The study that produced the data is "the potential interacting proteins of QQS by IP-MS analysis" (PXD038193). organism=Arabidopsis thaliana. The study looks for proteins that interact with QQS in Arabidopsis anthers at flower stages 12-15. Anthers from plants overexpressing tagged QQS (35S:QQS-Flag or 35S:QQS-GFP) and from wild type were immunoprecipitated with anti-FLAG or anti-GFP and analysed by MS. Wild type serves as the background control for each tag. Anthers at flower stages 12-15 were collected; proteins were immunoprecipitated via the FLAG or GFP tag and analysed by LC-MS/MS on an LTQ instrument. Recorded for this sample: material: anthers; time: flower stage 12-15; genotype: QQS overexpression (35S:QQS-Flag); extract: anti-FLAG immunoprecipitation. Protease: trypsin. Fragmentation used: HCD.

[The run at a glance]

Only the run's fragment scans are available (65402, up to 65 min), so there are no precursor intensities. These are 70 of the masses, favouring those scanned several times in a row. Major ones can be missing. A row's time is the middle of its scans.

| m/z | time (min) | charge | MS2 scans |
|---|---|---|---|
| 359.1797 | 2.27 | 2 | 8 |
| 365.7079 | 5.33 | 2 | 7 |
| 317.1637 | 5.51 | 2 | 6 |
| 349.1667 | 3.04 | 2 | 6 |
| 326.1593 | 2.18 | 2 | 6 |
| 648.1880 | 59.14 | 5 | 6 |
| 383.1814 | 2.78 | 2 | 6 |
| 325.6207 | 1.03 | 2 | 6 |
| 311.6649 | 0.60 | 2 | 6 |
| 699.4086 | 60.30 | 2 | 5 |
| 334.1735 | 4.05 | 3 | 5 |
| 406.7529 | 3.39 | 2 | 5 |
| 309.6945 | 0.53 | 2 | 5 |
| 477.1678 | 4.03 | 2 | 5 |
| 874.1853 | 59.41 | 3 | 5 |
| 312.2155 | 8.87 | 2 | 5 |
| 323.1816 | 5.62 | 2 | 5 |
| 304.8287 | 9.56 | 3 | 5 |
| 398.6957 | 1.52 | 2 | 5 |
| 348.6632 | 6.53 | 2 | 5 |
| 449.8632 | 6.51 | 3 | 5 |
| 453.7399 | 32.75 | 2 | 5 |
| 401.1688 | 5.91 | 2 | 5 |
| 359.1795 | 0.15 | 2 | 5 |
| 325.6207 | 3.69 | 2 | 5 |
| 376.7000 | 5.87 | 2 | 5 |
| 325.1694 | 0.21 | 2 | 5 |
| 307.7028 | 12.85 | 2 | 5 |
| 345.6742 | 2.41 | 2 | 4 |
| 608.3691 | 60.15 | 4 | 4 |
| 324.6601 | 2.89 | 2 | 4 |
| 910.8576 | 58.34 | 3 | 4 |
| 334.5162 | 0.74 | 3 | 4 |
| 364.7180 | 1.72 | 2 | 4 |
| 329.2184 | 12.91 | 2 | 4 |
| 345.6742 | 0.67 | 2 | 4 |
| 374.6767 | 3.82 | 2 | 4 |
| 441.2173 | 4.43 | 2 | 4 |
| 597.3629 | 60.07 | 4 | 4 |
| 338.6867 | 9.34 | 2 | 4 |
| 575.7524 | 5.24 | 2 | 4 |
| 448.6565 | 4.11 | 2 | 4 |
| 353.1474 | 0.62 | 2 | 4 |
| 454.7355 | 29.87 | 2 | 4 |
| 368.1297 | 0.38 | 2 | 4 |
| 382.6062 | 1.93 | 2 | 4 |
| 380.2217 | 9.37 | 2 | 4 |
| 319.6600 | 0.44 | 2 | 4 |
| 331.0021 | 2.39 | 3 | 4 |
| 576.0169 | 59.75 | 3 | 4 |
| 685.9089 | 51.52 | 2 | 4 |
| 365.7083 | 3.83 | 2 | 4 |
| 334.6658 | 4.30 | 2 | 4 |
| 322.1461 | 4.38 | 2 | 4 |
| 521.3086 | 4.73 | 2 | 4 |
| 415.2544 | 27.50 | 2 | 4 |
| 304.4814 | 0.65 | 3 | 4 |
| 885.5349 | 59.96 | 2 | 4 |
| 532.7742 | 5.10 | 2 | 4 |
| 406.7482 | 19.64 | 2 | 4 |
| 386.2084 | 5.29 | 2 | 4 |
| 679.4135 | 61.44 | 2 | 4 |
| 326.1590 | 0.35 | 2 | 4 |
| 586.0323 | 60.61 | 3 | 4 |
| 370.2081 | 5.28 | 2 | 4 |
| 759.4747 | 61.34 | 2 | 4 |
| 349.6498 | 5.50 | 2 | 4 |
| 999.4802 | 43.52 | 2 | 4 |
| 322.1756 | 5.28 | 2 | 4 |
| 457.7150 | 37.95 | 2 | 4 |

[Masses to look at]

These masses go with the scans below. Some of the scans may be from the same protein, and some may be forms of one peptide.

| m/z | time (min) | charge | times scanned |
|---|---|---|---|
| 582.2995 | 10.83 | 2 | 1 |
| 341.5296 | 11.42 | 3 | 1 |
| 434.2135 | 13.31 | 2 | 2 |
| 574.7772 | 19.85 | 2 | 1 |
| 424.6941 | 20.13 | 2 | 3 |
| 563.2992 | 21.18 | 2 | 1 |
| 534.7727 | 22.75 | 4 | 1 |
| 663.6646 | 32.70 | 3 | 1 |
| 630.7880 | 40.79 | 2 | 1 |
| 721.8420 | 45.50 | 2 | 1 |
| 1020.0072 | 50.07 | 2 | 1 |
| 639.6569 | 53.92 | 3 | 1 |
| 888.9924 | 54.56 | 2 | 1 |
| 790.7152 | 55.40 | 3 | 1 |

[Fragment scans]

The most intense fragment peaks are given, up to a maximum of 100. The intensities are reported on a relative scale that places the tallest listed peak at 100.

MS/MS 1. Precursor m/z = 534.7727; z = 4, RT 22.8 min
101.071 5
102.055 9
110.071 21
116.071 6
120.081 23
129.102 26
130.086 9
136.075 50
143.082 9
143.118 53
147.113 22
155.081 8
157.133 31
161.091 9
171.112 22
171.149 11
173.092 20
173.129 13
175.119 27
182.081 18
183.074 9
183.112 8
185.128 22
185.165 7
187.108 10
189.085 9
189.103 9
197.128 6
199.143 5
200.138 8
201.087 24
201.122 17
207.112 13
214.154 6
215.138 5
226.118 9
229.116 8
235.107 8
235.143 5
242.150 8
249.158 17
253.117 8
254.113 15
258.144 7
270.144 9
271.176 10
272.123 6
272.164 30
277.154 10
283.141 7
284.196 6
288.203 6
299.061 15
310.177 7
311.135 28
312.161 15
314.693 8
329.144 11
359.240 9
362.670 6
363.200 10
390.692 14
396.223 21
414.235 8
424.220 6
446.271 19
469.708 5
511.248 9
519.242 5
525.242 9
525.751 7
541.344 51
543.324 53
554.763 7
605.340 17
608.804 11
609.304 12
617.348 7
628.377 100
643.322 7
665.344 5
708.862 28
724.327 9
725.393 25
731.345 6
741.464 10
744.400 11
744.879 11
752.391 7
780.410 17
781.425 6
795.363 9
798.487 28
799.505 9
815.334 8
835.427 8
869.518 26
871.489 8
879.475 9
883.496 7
Ion assignments: 102.055 [E immonium] | 110.071 [H immonium] | 120.081 [F immonium] | 143.118 [a_2] | 171.112 [b_2] | 175.119 [y_1] | 242.150 [internal-ALG] | 271.176 [y_2-NH3] | 272.164 [b_3] | 288.203 [y_2] | 359.240 [y_3] | 446.271 [y_4] | 519.242 [b_9++] | 543.324 [y_5] | 554.763 [b_10++] | 731.345 [b_14-H2O++] | 744.400 [y_7]
Assignment: AVTNEHFHTALGNSNPSALR [firm]

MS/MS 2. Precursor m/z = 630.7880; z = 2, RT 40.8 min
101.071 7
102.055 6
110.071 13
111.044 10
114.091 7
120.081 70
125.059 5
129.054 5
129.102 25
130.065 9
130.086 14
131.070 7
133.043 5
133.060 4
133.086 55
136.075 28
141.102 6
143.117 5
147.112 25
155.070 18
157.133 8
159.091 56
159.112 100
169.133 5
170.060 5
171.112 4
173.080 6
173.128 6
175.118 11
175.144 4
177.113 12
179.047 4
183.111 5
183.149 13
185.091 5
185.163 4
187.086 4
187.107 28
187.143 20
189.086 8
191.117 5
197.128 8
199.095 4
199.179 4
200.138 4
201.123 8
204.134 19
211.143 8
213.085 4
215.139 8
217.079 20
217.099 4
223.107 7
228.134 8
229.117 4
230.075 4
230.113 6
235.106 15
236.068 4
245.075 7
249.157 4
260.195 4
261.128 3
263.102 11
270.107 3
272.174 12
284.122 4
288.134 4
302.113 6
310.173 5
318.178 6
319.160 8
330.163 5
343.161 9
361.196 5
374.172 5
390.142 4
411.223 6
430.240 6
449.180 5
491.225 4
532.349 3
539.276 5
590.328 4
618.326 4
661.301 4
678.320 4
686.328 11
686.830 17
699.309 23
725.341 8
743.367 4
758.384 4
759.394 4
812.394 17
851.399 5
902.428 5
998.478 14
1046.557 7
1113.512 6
Ion assignments: 101.071 [Q immonium] | 120.081 [F immonium] | 129.102 [y_1-H2O] | 130.086 [y_1-NH3] | 133.043 [C(cam) immonium] | 136.075 [Y immonium] | 147.112 [y_1] | 159.091 [W immonium] | 235.106 [a_2] | 263.102 [b_2] | 310.173 [y_2] | 390.142 [internal-C[Carbamidomethyl]QT] | 411.223 [y_3] | 449.180 [b_3] | 491.225 [y_7-NH3++] | 539.276 [y_4] | 699.309 [y_5] | 812.394 [y_6] | 998.478 [y_7] | 1113.512 [y_8]
Assignment: FDWLC[Carbamidomethyl]QTYK [firm]

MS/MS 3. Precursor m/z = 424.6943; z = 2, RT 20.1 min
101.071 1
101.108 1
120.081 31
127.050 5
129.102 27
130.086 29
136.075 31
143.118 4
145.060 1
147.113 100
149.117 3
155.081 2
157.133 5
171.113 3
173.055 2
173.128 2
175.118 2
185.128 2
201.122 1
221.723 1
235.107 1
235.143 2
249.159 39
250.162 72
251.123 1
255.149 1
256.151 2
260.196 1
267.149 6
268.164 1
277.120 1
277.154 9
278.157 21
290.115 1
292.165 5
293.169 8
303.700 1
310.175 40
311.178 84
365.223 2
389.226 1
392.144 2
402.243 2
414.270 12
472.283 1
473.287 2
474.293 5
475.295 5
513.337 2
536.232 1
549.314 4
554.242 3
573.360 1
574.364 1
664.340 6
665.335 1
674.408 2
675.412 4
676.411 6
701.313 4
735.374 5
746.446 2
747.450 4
Ion assignments: nothing assigned
Assignment: no reliable match

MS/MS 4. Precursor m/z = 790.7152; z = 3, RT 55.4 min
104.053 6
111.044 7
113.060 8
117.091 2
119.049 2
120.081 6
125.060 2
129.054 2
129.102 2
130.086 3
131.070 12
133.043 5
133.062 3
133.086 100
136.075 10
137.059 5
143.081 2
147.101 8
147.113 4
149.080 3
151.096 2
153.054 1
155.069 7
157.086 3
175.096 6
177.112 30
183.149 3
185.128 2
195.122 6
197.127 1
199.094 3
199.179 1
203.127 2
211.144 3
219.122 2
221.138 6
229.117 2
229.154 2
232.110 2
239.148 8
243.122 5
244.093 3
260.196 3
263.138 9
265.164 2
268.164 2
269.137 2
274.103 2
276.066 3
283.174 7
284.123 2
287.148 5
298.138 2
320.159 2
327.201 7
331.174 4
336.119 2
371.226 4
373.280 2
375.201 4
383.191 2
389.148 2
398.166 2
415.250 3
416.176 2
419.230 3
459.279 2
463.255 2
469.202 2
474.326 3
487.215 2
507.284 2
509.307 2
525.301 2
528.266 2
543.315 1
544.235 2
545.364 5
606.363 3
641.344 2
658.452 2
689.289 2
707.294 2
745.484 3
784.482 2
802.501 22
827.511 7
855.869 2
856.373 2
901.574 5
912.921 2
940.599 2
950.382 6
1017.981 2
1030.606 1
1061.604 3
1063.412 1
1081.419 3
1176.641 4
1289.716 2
Ion assignments: 104.053 [M immonium] | 129.102 [y_1-H2O] | 130.086 [y_1-NH3] | 133.043 [C(cam) immonium] | 136.075 [Y immonium] | 143.081 [b_2] | 147.113 [y_1] | 229.154 [y_4-NH3++] | 244.093 [internal-GDA] | 260.196 [y_2] | 274.103 [internal-TGD] | 373.280 [y_3] | 389.148 [internal-LDC[Carbamidomethyl]] | 398.166 [b_5-H2O] | 416.176 [b_5] | 469.202 [b_6-H2O] | 474.326 [y_4] | 487.215 [b_6] | 544.235 [b_7] | 545.364 [y_5] | 658.452 [y_6] | 689.289 [b_8-H2O] | 707.294 [b_8] | 745.484 [y_7] | 784.482 [y_8-H2O] | 802.501 [y_8] | 901.574 [y_9] | 950.382 [b_10] | 1061.604 [y_10] | 1063.412 [b_11-H2O] | 1081.419 [b_11] | 1176.641 [y_11] | 1289.716 [y_12]
Assignment: AATGDAGYQDMLDC[Carbamidomethyl]VGSIATLLK [firm]

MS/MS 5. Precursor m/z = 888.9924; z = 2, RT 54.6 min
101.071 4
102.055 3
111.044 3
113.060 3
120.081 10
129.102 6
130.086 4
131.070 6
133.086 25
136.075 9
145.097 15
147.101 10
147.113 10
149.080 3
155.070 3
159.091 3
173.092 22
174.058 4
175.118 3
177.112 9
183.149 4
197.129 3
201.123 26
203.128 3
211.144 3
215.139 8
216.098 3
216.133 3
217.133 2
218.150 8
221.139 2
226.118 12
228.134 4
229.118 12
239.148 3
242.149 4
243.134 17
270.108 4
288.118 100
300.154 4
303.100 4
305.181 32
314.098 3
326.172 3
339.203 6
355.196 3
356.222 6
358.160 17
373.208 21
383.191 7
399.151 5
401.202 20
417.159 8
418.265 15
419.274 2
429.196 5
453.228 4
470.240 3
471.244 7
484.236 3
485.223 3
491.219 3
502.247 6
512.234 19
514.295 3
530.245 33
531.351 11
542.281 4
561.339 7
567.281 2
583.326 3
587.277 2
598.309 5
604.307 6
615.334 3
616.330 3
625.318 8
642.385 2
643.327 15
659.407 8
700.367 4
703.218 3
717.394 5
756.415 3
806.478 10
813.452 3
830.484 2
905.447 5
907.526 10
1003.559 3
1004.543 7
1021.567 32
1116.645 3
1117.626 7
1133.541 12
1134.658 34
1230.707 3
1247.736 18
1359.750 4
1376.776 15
Ion assignments: 101.071 [Q immonium] | 102.055 [E immonium] | 120.081 [F immonium] | 129.102 [y_1-H2O] | 130.086 [y_1-NH3] | 145.097 [a_2] | 147.113 [y_1] | 173.092 [b_2] | 201.123 [y_2-NH3] | 215.139 [internal-IE-CO] | 216.098 [internal-NT] | 218.150 [y_2] | 228.134 [internal-LN] | 229.118 [internal-DI] | 242.149 [internal-QL] | 243.134 [internal-IE] | 270.108 [b_3-H2O] | 288.118 [b_3] | 300.154 [internal-ADI] | 305.181 [y_3] | 358.160 [internal-DIE] | 373.208 [a_4] | 383.191 [b_4-H2O] | 401.202 [b_4] | 418.265 [y_4] | 429.196 [internal-ADIE] | 471.244 [internal-DIEI] | 502.247 [a_5] | 512.234 [b_5-H2O] | 530.245 [b_5] | 531.351 [y_5] | 615.334 [a_6] | 625.318 [b_6-H2O] | 642.385 [y_6-NH3] | 643.327 [b_6] | 659.407 [y_6] | 756.415 [b_7] | 806.478 [y_7] | 907.526 [y_8] | 1003.559 [y_9-H2O] | 1004.543 [y_9-NH3] | 1021.567 [y_9] | 1116.645 [y_10-H2O] | 1117.626 [y_10-NH3] | 1134.658 [y_10] | 1230.707 [y_11-NH3] | 1247.736 [y_11] | 1359.750 [y_12-NH3] | 1376.776 [y_12]
Assignment: TADIEILNTFQLLSAK [firm]

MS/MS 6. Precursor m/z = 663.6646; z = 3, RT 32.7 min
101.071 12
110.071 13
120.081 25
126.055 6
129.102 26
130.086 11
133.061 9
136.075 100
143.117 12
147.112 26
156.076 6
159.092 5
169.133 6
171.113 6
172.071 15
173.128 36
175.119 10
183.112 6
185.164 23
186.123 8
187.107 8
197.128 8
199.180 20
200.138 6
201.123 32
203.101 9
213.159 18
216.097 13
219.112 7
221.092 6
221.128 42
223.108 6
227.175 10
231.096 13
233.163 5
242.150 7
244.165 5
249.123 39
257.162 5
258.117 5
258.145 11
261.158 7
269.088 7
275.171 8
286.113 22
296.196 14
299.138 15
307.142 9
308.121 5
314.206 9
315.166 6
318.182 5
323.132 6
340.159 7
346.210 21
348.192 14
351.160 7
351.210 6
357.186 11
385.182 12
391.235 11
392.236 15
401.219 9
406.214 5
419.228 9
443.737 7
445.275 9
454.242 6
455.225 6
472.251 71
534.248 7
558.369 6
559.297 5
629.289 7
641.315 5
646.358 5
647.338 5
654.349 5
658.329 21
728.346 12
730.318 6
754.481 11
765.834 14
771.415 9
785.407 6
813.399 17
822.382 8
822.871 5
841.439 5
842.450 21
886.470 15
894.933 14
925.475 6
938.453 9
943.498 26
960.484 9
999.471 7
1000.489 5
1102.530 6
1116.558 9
Ion assignments: 101.071 [Q immonium] | 110.071 [H immonium] | 129.102 [y_1-H2O] | 130.086 [y_1-NH3] | 136.075 [Y immonium] | 147.112 [y_1] | 173.128 [a_2] | 183.112 [b_2-H2O] | 201.123 [b_2] | 257.162 [y_2-H2O] | 258.145 [y_2-NH3] | 275.171 [y_2] | 308.121 [internal-SYG] | 346.210 [y_3] | 445.275 [y_4] | 641.315 [y_11++] | 728.346 [y_13++] | 754.481 [y_7] | 813.399 [y_15++] | 822.382 [b_15++] | 894.933 [y_16++] | 938.453 [y_17++]
Assignment: LSYGLSSDHC[Carbamidomethyl]DPVLVAQK [firm]

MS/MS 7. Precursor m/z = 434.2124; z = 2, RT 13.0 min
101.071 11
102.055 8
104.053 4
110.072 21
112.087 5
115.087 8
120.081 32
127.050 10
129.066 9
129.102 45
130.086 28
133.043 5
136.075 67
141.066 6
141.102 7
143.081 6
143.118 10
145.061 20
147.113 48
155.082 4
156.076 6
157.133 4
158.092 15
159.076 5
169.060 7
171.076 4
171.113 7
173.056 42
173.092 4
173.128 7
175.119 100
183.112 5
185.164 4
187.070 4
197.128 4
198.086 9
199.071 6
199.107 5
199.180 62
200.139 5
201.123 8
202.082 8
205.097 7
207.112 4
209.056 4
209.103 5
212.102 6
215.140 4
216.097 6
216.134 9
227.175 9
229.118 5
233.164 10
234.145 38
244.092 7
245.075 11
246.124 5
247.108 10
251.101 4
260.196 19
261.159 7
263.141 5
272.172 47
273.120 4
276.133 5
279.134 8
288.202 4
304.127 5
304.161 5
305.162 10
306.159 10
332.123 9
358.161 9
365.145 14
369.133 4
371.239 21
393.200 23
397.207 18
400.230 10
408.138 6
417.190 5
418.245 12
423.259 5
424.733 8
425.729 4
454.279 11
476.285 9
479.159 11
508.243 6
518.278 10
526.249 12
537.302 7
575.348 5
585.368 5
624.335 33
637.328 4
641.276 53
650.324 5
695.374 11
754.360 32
Ion assignments: 129.102 [y_1-H2O] | 130.086 [y_1-NH3] | 136.075 [Y immonium] | 145.061 [a_2] | 147.113 [y_1] | 173.056 [b_2] | 216.097 [a_3] | 244.092 [b_3] | 260.196 [y_2] | 273.120 [internal-ASN] | 304.161 [y_5-NH3++] | 365.145 [internal-SNY] | 423.259 [y_3] | 537.302 [y_4] | 624.335 [y_5] | 695.374 [y_6]
Assignment: DGASNYLK [firm]

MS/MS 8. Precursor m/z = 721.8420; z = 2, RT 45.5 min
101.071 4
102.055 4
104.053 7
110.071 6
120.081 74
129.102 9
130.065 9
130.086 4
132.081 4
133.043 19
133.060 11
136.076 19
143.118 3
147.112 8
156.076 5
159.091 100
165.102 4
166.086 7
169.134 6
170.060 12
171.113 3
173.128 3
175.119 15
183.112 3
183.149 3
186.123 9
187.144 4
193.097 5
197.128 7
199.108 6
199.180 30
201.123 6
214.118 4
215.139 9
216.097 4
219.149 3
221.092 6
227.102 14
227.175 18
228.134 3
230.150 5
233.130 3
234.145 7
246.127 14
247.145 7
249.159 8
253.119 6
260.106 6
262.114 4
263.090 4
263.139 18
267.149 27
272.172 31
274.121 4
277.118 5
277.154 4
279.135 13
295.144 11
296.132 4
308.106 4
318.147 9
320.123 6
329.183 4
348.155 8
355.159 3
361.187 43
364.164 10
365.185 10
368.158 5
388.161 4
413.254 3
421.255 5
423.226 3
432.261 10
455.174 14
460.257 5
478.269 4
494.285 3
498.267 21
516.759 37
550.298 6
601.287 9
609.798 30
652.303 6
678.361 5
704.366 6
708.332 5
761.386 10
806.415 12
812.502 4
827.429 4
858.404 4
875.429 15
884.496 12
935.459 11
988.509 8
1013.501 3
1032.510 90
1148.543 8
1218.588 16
Ion assignments: 102.055 [E immonium] | 104.053 [M immonium] | 120.081 [F immonium] | 129.102 [y_1-H2O] | 130.086 [y_1-NH3] | 133.043 [C(cam) immonium] | 147.112 [y_1] | 234.145 [y_2] | 267.149 [a_2] | 295.144 [b_2] | 348.155 [y_3-NH3] | 365.185 [y_3] | 455.174 [b_3] | 460.257 [y_4-H2O] | 478.269 [y_4] | 704.366 [y_6] | 761.386 [y_7] | 858.404 [y_8-NH3] | 875.429 [y_8] | 988.509 [y_9] | 1148.543 [y_10]
Assignment: FFC[Carbamidomethyl]INGPEIMSK [firm]

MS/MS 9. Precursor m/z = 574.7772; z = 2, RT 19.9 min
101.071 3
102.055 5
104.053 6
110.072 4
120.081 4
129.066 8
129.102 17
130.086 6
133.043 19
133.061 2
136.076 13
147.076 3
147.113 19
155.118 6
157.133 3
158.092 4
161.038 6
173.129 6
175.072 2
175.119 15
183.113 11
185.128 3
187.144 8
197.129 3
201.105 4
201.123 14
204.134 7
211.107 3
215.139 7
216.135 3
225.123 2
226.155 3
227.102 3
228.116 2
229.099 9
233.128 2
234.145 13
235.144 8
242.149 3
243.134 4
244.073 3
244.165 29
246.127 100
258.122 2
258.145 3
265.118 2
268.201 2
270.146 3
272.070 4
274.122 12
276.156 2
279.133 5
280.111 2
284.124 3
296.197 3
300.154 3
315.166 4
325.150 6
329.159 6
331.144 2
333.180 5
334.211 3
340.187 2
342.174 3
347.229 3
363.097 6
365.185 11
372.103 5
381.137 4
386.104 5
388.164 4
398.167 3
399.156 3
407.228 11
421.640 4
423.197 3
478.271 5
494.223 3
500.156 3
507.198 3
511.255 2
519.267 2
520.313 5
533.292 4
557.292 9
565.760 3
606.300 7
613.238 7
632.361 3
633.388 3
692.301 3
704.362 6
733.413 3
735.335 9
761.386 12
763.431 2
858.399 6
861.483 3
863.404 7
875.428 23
Compared with scan 8, the neutral mass is about 294.13 Da lighter. The peaks in common include that scan's y_1, y_2, y_3, y_4, y_6, y_7 and y_8.
Ion assignments: 102.055 [E immonium] | 104.053 [M immonium] | 129.102 [y_1-H2O] | 130.086 [y_1-NH3] | 133.043 [a_1] | 147.113 [y_1] | 216.135 [y_2-H2O] | 234.145 [y_2] | 246.127 [a_2] | 274.122 [b_2] | 284.124 [internal-GPE] | 340.187 [internal-PEI] | 365.185 [y_3] | 388.164 [b_3] | 398.167 [internal-NGPE] | 478.271 [y_4] | 704.362 [y_6] | 761.386 [y_7] | 858.399 [y_8-NH3] | 875.428 [y_8]
Assignment: C[Carbamidomethyl]INGPEIMSK [firm]

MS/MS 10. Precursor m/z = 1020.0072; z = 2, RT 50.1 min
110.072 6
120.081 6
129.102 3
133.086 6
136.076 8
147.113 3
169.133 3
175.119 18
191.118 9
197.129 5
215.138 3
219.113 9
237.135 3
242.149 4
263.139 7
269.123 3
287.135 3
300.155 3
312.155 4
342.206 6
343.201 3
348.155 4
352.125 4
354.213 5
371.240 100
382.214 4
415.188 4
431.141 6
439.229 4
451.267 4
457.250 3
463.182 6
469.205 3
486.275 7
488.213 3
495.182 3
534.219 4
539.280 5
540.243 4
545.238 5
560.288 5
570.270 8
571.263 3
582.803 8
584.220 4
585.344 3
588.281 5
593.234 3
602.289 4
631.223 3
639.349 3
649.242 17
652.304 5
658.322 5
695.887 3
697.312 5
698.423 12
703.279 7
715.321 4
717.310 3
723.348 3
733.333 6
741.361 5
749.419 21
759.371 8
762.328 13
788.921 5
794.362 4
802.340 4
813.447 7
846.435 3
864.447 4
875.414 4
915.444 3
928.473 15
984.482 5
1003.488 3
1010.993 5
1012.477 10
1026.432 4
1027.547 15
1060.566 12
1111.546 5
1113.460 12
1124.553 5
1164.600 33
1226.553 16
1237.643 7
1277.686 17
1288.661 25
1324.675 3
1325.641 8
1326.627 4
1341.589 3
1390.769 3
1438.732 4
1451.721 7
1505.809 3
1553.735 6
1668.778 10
Ion assignments: 110.072 [H immonium] | 120.081 [F immonium] | 169.133 [internal-PV-CO] | 175.119 [y_1] | 191.118 [a_2] | 197.129 [internal-PV] | 219.113 [b_2] | 237.135 [internal-HV] | 300.155 [internal-ADI] | 312.155 [internal-VDP] | 348.155 [b_3] | 354.213 [y_3-NH3] | 371.240 [y_3] | 431.141 [internal-EDAD] | 463.182 [b_4] | 534.219 [b_5] | 582.803 [y_10++] | 639.349 [y_11++] | 649.242 [b_6] | 695.887 [y_12++] | 698.423 [y_6] | 762.328 [b_7] | 788.921 [y_14++] | 813.447 [y_7] | 846.435 [y_15++] | 875.414 [b_8] | 928.473 [y_8] | 984.482 [y_17++] | 1010.993 [precursor-H2O++] | 1012.477 [b_9] | 1027.547 [y_9] | 1111.546 [b_10] | 1164.600 [y_10] | 1277.686 [y_11] | 1341.589 [b_12] | 1390.769 [y_12] | 1505.809 [y_13] | 1553.735 [b_14] | 1668.778 [b_15]
Assignment: AFEDADIIHVDDIVDPVR [firm]

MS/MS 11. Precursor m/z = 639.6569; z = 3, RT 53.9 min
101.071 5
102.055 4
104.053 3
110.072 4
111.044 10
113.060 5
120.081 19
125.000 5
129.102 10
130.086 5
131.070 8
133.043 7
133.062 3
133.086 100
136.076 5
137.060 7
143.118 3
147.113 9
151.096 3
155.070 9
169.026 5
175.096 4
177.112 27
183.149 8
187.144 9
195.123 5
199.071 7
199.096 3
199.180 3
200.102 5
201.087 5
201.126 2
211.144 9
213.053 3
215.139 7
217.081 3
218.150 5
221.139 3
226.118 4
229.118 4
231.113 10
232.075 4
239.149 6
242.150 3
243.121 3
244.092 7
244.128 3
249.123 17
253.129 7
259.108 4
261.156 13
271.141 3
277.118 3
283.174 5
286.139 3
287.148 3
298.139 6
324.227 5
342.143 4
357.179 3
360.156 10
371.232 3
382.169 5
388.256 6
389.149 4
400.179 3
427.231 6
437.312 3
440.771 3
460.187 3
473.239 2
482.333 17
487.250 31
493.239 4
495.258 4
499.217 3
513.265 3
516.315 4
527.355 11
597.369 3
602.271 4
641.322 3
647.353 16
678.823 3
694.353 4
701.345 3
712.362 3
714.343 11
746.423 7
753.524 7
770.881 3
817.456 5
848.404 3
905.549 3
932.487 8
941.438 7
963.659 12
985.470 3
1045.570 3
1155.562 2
Ion assignments: 101.071 [Q immonium] | 102.055 [a_1] | 104.053 [M immonium] | 129.102 [y_1-H2O] | 130.086 [y_1-NH3] | 133.043 [C(cam) immonium] | 147.113 [y_1] | 201.087 [b_2] | 201.126 [y_2-NH3] | 218.150 [y_2] | 244.128 [a_3] | 371.232 [y_4-NH3] | 382.169 [b_4-H2O] | 388.256 [y_4] | 400.179 [b_4] | 495.258 [b_5-H2O] | 513.265 [b_5] | 516.315 [y_5] | 641.322 [b_6] | 647.353 [y_6] | 694.353 [b_7-H2O] | 712.362 [b_7] | 746.423 [y_7] | 817.456 [y_8] | 932.487 [y_9] | 985.470 [b_9] | 1045.570 [y_10]
Assignment: EAAQLQAC[Carbamidomethyl]LDAVMQGLAK [firm]

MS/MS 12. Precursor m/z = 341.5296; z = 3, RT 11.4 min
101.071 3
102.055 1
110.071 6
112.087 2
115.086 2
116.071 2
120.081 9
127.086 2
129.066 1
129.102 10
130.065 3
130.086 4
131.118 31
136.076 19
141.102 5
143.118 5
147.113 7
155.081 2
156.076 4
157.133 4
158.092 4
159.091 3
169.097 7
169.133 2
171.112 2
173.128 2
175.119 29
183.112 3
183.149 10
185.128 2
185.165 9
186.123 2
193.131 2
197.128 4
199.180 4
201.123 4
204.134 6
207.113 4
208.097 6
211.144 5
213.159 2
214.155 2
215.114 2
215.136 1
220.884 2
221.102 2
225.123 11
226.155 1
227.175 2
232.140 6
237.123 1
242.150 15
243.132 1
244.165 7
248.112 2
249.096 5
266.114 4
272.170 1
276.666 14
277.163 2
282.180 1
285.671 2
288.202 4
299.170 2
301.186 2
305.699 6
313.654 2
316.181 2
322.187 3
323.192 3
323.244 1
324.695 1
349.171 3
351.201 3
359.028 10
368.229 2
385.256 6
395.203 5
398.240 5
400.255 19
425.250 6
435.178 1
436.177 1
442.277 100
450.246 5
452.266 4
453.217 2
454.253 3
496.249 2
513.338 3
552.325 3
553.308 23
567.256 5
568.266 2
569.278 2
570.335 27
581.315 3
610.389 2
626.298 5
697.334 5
Ion assignments: 110.071 [H immonium] | 112.087 [R-NH3 immonium] | 158.092 [y_1-NH3] | 175.119 [y_1] | 185.165 [a_2] | 213.159 [b_2] | 313.654 [y_6++] | 349.171 [y_7++] | 454.253 [y_4] | 569.278 [y_5] | 626.298 [y_6] | 697.334 [y_7]
Assignment: VILAGDAAHR [good]

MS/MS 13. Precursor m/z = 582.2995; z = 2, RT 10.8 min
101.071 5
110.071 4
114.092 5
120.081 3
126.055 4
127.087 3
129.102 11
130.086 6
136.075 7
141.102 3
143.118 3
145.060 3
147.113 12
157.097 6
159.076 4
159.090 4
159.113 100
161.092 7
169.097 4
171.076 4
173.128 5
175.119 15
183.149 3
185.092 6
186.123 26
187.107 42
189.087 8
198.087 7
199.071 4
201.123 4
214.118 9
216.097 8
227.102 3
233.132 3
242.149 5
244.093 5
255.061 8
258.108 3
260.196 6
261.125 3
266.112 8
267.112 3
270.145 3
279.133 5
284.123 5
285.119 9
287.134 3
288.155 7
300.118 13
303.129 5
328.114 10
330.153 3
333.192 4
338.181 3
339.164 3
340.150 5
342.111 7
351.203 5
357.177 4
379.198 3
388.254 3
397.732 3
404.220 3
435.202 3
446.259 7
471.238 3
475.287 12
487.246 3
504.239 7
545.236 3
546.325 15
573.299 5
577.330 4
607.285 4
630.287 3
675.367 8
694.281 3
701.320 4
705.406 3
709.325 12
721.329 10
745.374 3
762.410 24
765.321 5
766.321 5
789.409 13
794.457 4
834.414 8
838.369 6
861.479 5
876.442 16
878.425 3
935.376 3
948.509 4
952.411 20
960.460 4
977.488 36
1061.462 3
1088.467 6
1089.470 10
Ion assignments: 101.071 [Q immonium] | 129.102 [y_1-H2O] | 130.086 [y_1-NH3] | 147.113 [y_1] | 159.113 [a_2] | 169.097 [b_2-H2O] | 187.107 [b_2] | 260.196 [y_2] | 270.145 [b_3-H2O] | 285.119 [internal-TSN-H2O] | 287.134 [internal-ASQ] | 288.155 [b_3] | 303.129 [internal-TSN] | 357.177 [b_4-H2O] | 388.254 [y_3] | 475.287 [y_4] | 546.325 [y_5] | 573.299 [precursor-H2O++] | 675.367 [y_6] | 789.409 [y_7] | 876.442 [y_8] | 960.460 [y_9-NH3] | 977.488 [y_9]
Assignment: SVTSNEASQLK [firm]

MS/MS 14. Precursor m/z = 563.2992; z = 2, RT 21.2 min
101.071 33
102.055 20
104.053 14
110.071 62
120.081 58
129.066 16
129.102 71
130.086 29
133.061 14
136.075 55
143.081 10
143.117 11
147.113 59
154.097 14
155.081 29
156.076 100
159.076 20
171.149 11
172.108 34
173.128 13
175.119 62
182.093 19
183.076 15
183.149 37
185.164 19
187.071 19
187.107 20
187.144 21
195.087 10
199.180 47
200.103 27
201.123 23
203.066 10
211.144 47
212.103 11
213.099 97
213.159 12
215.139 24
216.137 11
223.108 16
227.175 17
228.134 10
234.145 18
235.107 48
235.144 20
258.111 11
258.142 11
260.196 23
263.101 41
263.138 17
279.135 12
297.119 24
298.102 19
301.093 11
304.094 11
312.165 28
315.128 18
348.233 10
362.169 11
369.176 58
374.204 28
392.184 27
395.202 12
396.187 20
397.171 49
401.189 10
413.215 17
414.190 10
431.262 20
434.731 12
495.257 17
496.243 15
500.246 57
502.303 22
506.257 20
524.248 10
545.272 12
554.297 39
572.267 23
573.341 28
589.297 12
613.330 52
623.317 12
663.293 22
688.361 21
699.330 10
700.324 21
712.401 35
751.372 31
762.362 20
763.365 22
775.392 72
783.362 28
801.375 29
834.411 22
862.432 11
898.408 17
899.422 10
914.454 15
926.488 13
Ion assignments: 101.071 [a_1] | 110.071 [H immonium] | 156.076 [y_1] | 172.108 [a_2] | 182.093 [b_2-H2O] | 183.076 [b_2-NH3] | 195.087 [y_2-H2O] | 200.103 [b_2] | 213.099 [y_2] | 297.119 [b_3-H2O] | 298.102 [b_3-NH3] | 312.165 [y_3] | 315.128 [b_3] | 395.202 [y_4-H2O] | 396.187 [b_4-H2O] | 397.171 [b_4-NH3] | 413.215 [y_4] | 414.190 [b_4] | 495.257 [b_5-H2O] | 496.243 [b_5-NH3] | 500.246 [y_5] | 554.297 [precursor-H2O++] | 613.330 [y_6] | 712.401 [y_7] | 926.488 [y_9]
Assignment: QADVVISTVGH [firm]

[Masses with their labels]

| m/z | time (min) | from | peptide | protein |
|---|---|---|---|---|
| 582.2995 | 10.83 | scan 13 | SVTSNEASQLK | Ribosomal protein L7Ae/L30e/S12e/Gadd45 family protein (F4JRD3) |
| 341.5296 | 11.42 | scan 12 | VILAGDAAHR | RING-type E3 ubiquitin transferase (A0A7G2DYQ5) |
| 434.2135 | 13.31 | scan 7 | DGASNYLK | At2g37500 |
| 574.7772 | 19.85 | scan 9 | C[Carbamidomethyl]INGPEIMSK | CDC48A (or a close relative) |
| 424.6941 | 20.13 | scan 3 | unlabelled | - |
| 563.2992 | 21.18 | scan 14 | QADVVISTVGH | PCBER1 |
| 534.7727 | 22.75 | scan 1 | AVTNEHFHTALGNSNPSALR | CDC48A |
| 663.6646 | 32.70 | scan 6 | LSYGLSSDHC[Carbamidomethyl]DPVLVAQK | RNR1 |
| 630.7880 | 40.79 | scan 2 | FDWLC[Carbamidomethyl]QTYK | YchF1 |
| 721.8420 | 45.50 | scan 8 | FFC[Carbamidomethyl]INGPEIMSK | CDC48A (or a close relative) |
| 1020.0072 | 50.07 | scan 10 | AFEDADIIHVDDIVDPVR | YchF1 |
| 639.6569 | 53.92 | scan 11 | EAAQLQAC[Carbamidomethyl]LDAVMQGLAK | At2g37500 |
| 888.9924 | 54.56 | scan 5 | TADIEILNTFQLLSAK | YchF1 |
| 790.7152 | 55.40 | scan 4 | AATGDAGYQDMLDC[Carbamidomethyl]VGSIATLLK | At2g37500 |

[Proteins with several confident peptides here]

- Scans 1, 8 and 9: 3 peptides of Cell division control protein 48 homolog A (CDC48A, P54609). These scans cover residues 269-280 and 449-468 of its 809 residues. 2 of the peptides could also come from a close relative.
- Scans 2, 5 and 10: 3 peptides of Obg-like ATPase 1 (YchF1, Q9SA73). These scans cover residues 73-81, 128-145 and 208-223 of its 394 residues.
- Scans 4, 7 and 11: 3 peptides of Arginine biosynthesis bifunctional protein ArgJ, chloroplastic (At2g37500, Q9ZUR7). These scans cover residues 140-162, 312-329 and 419-426 of its 468 residues.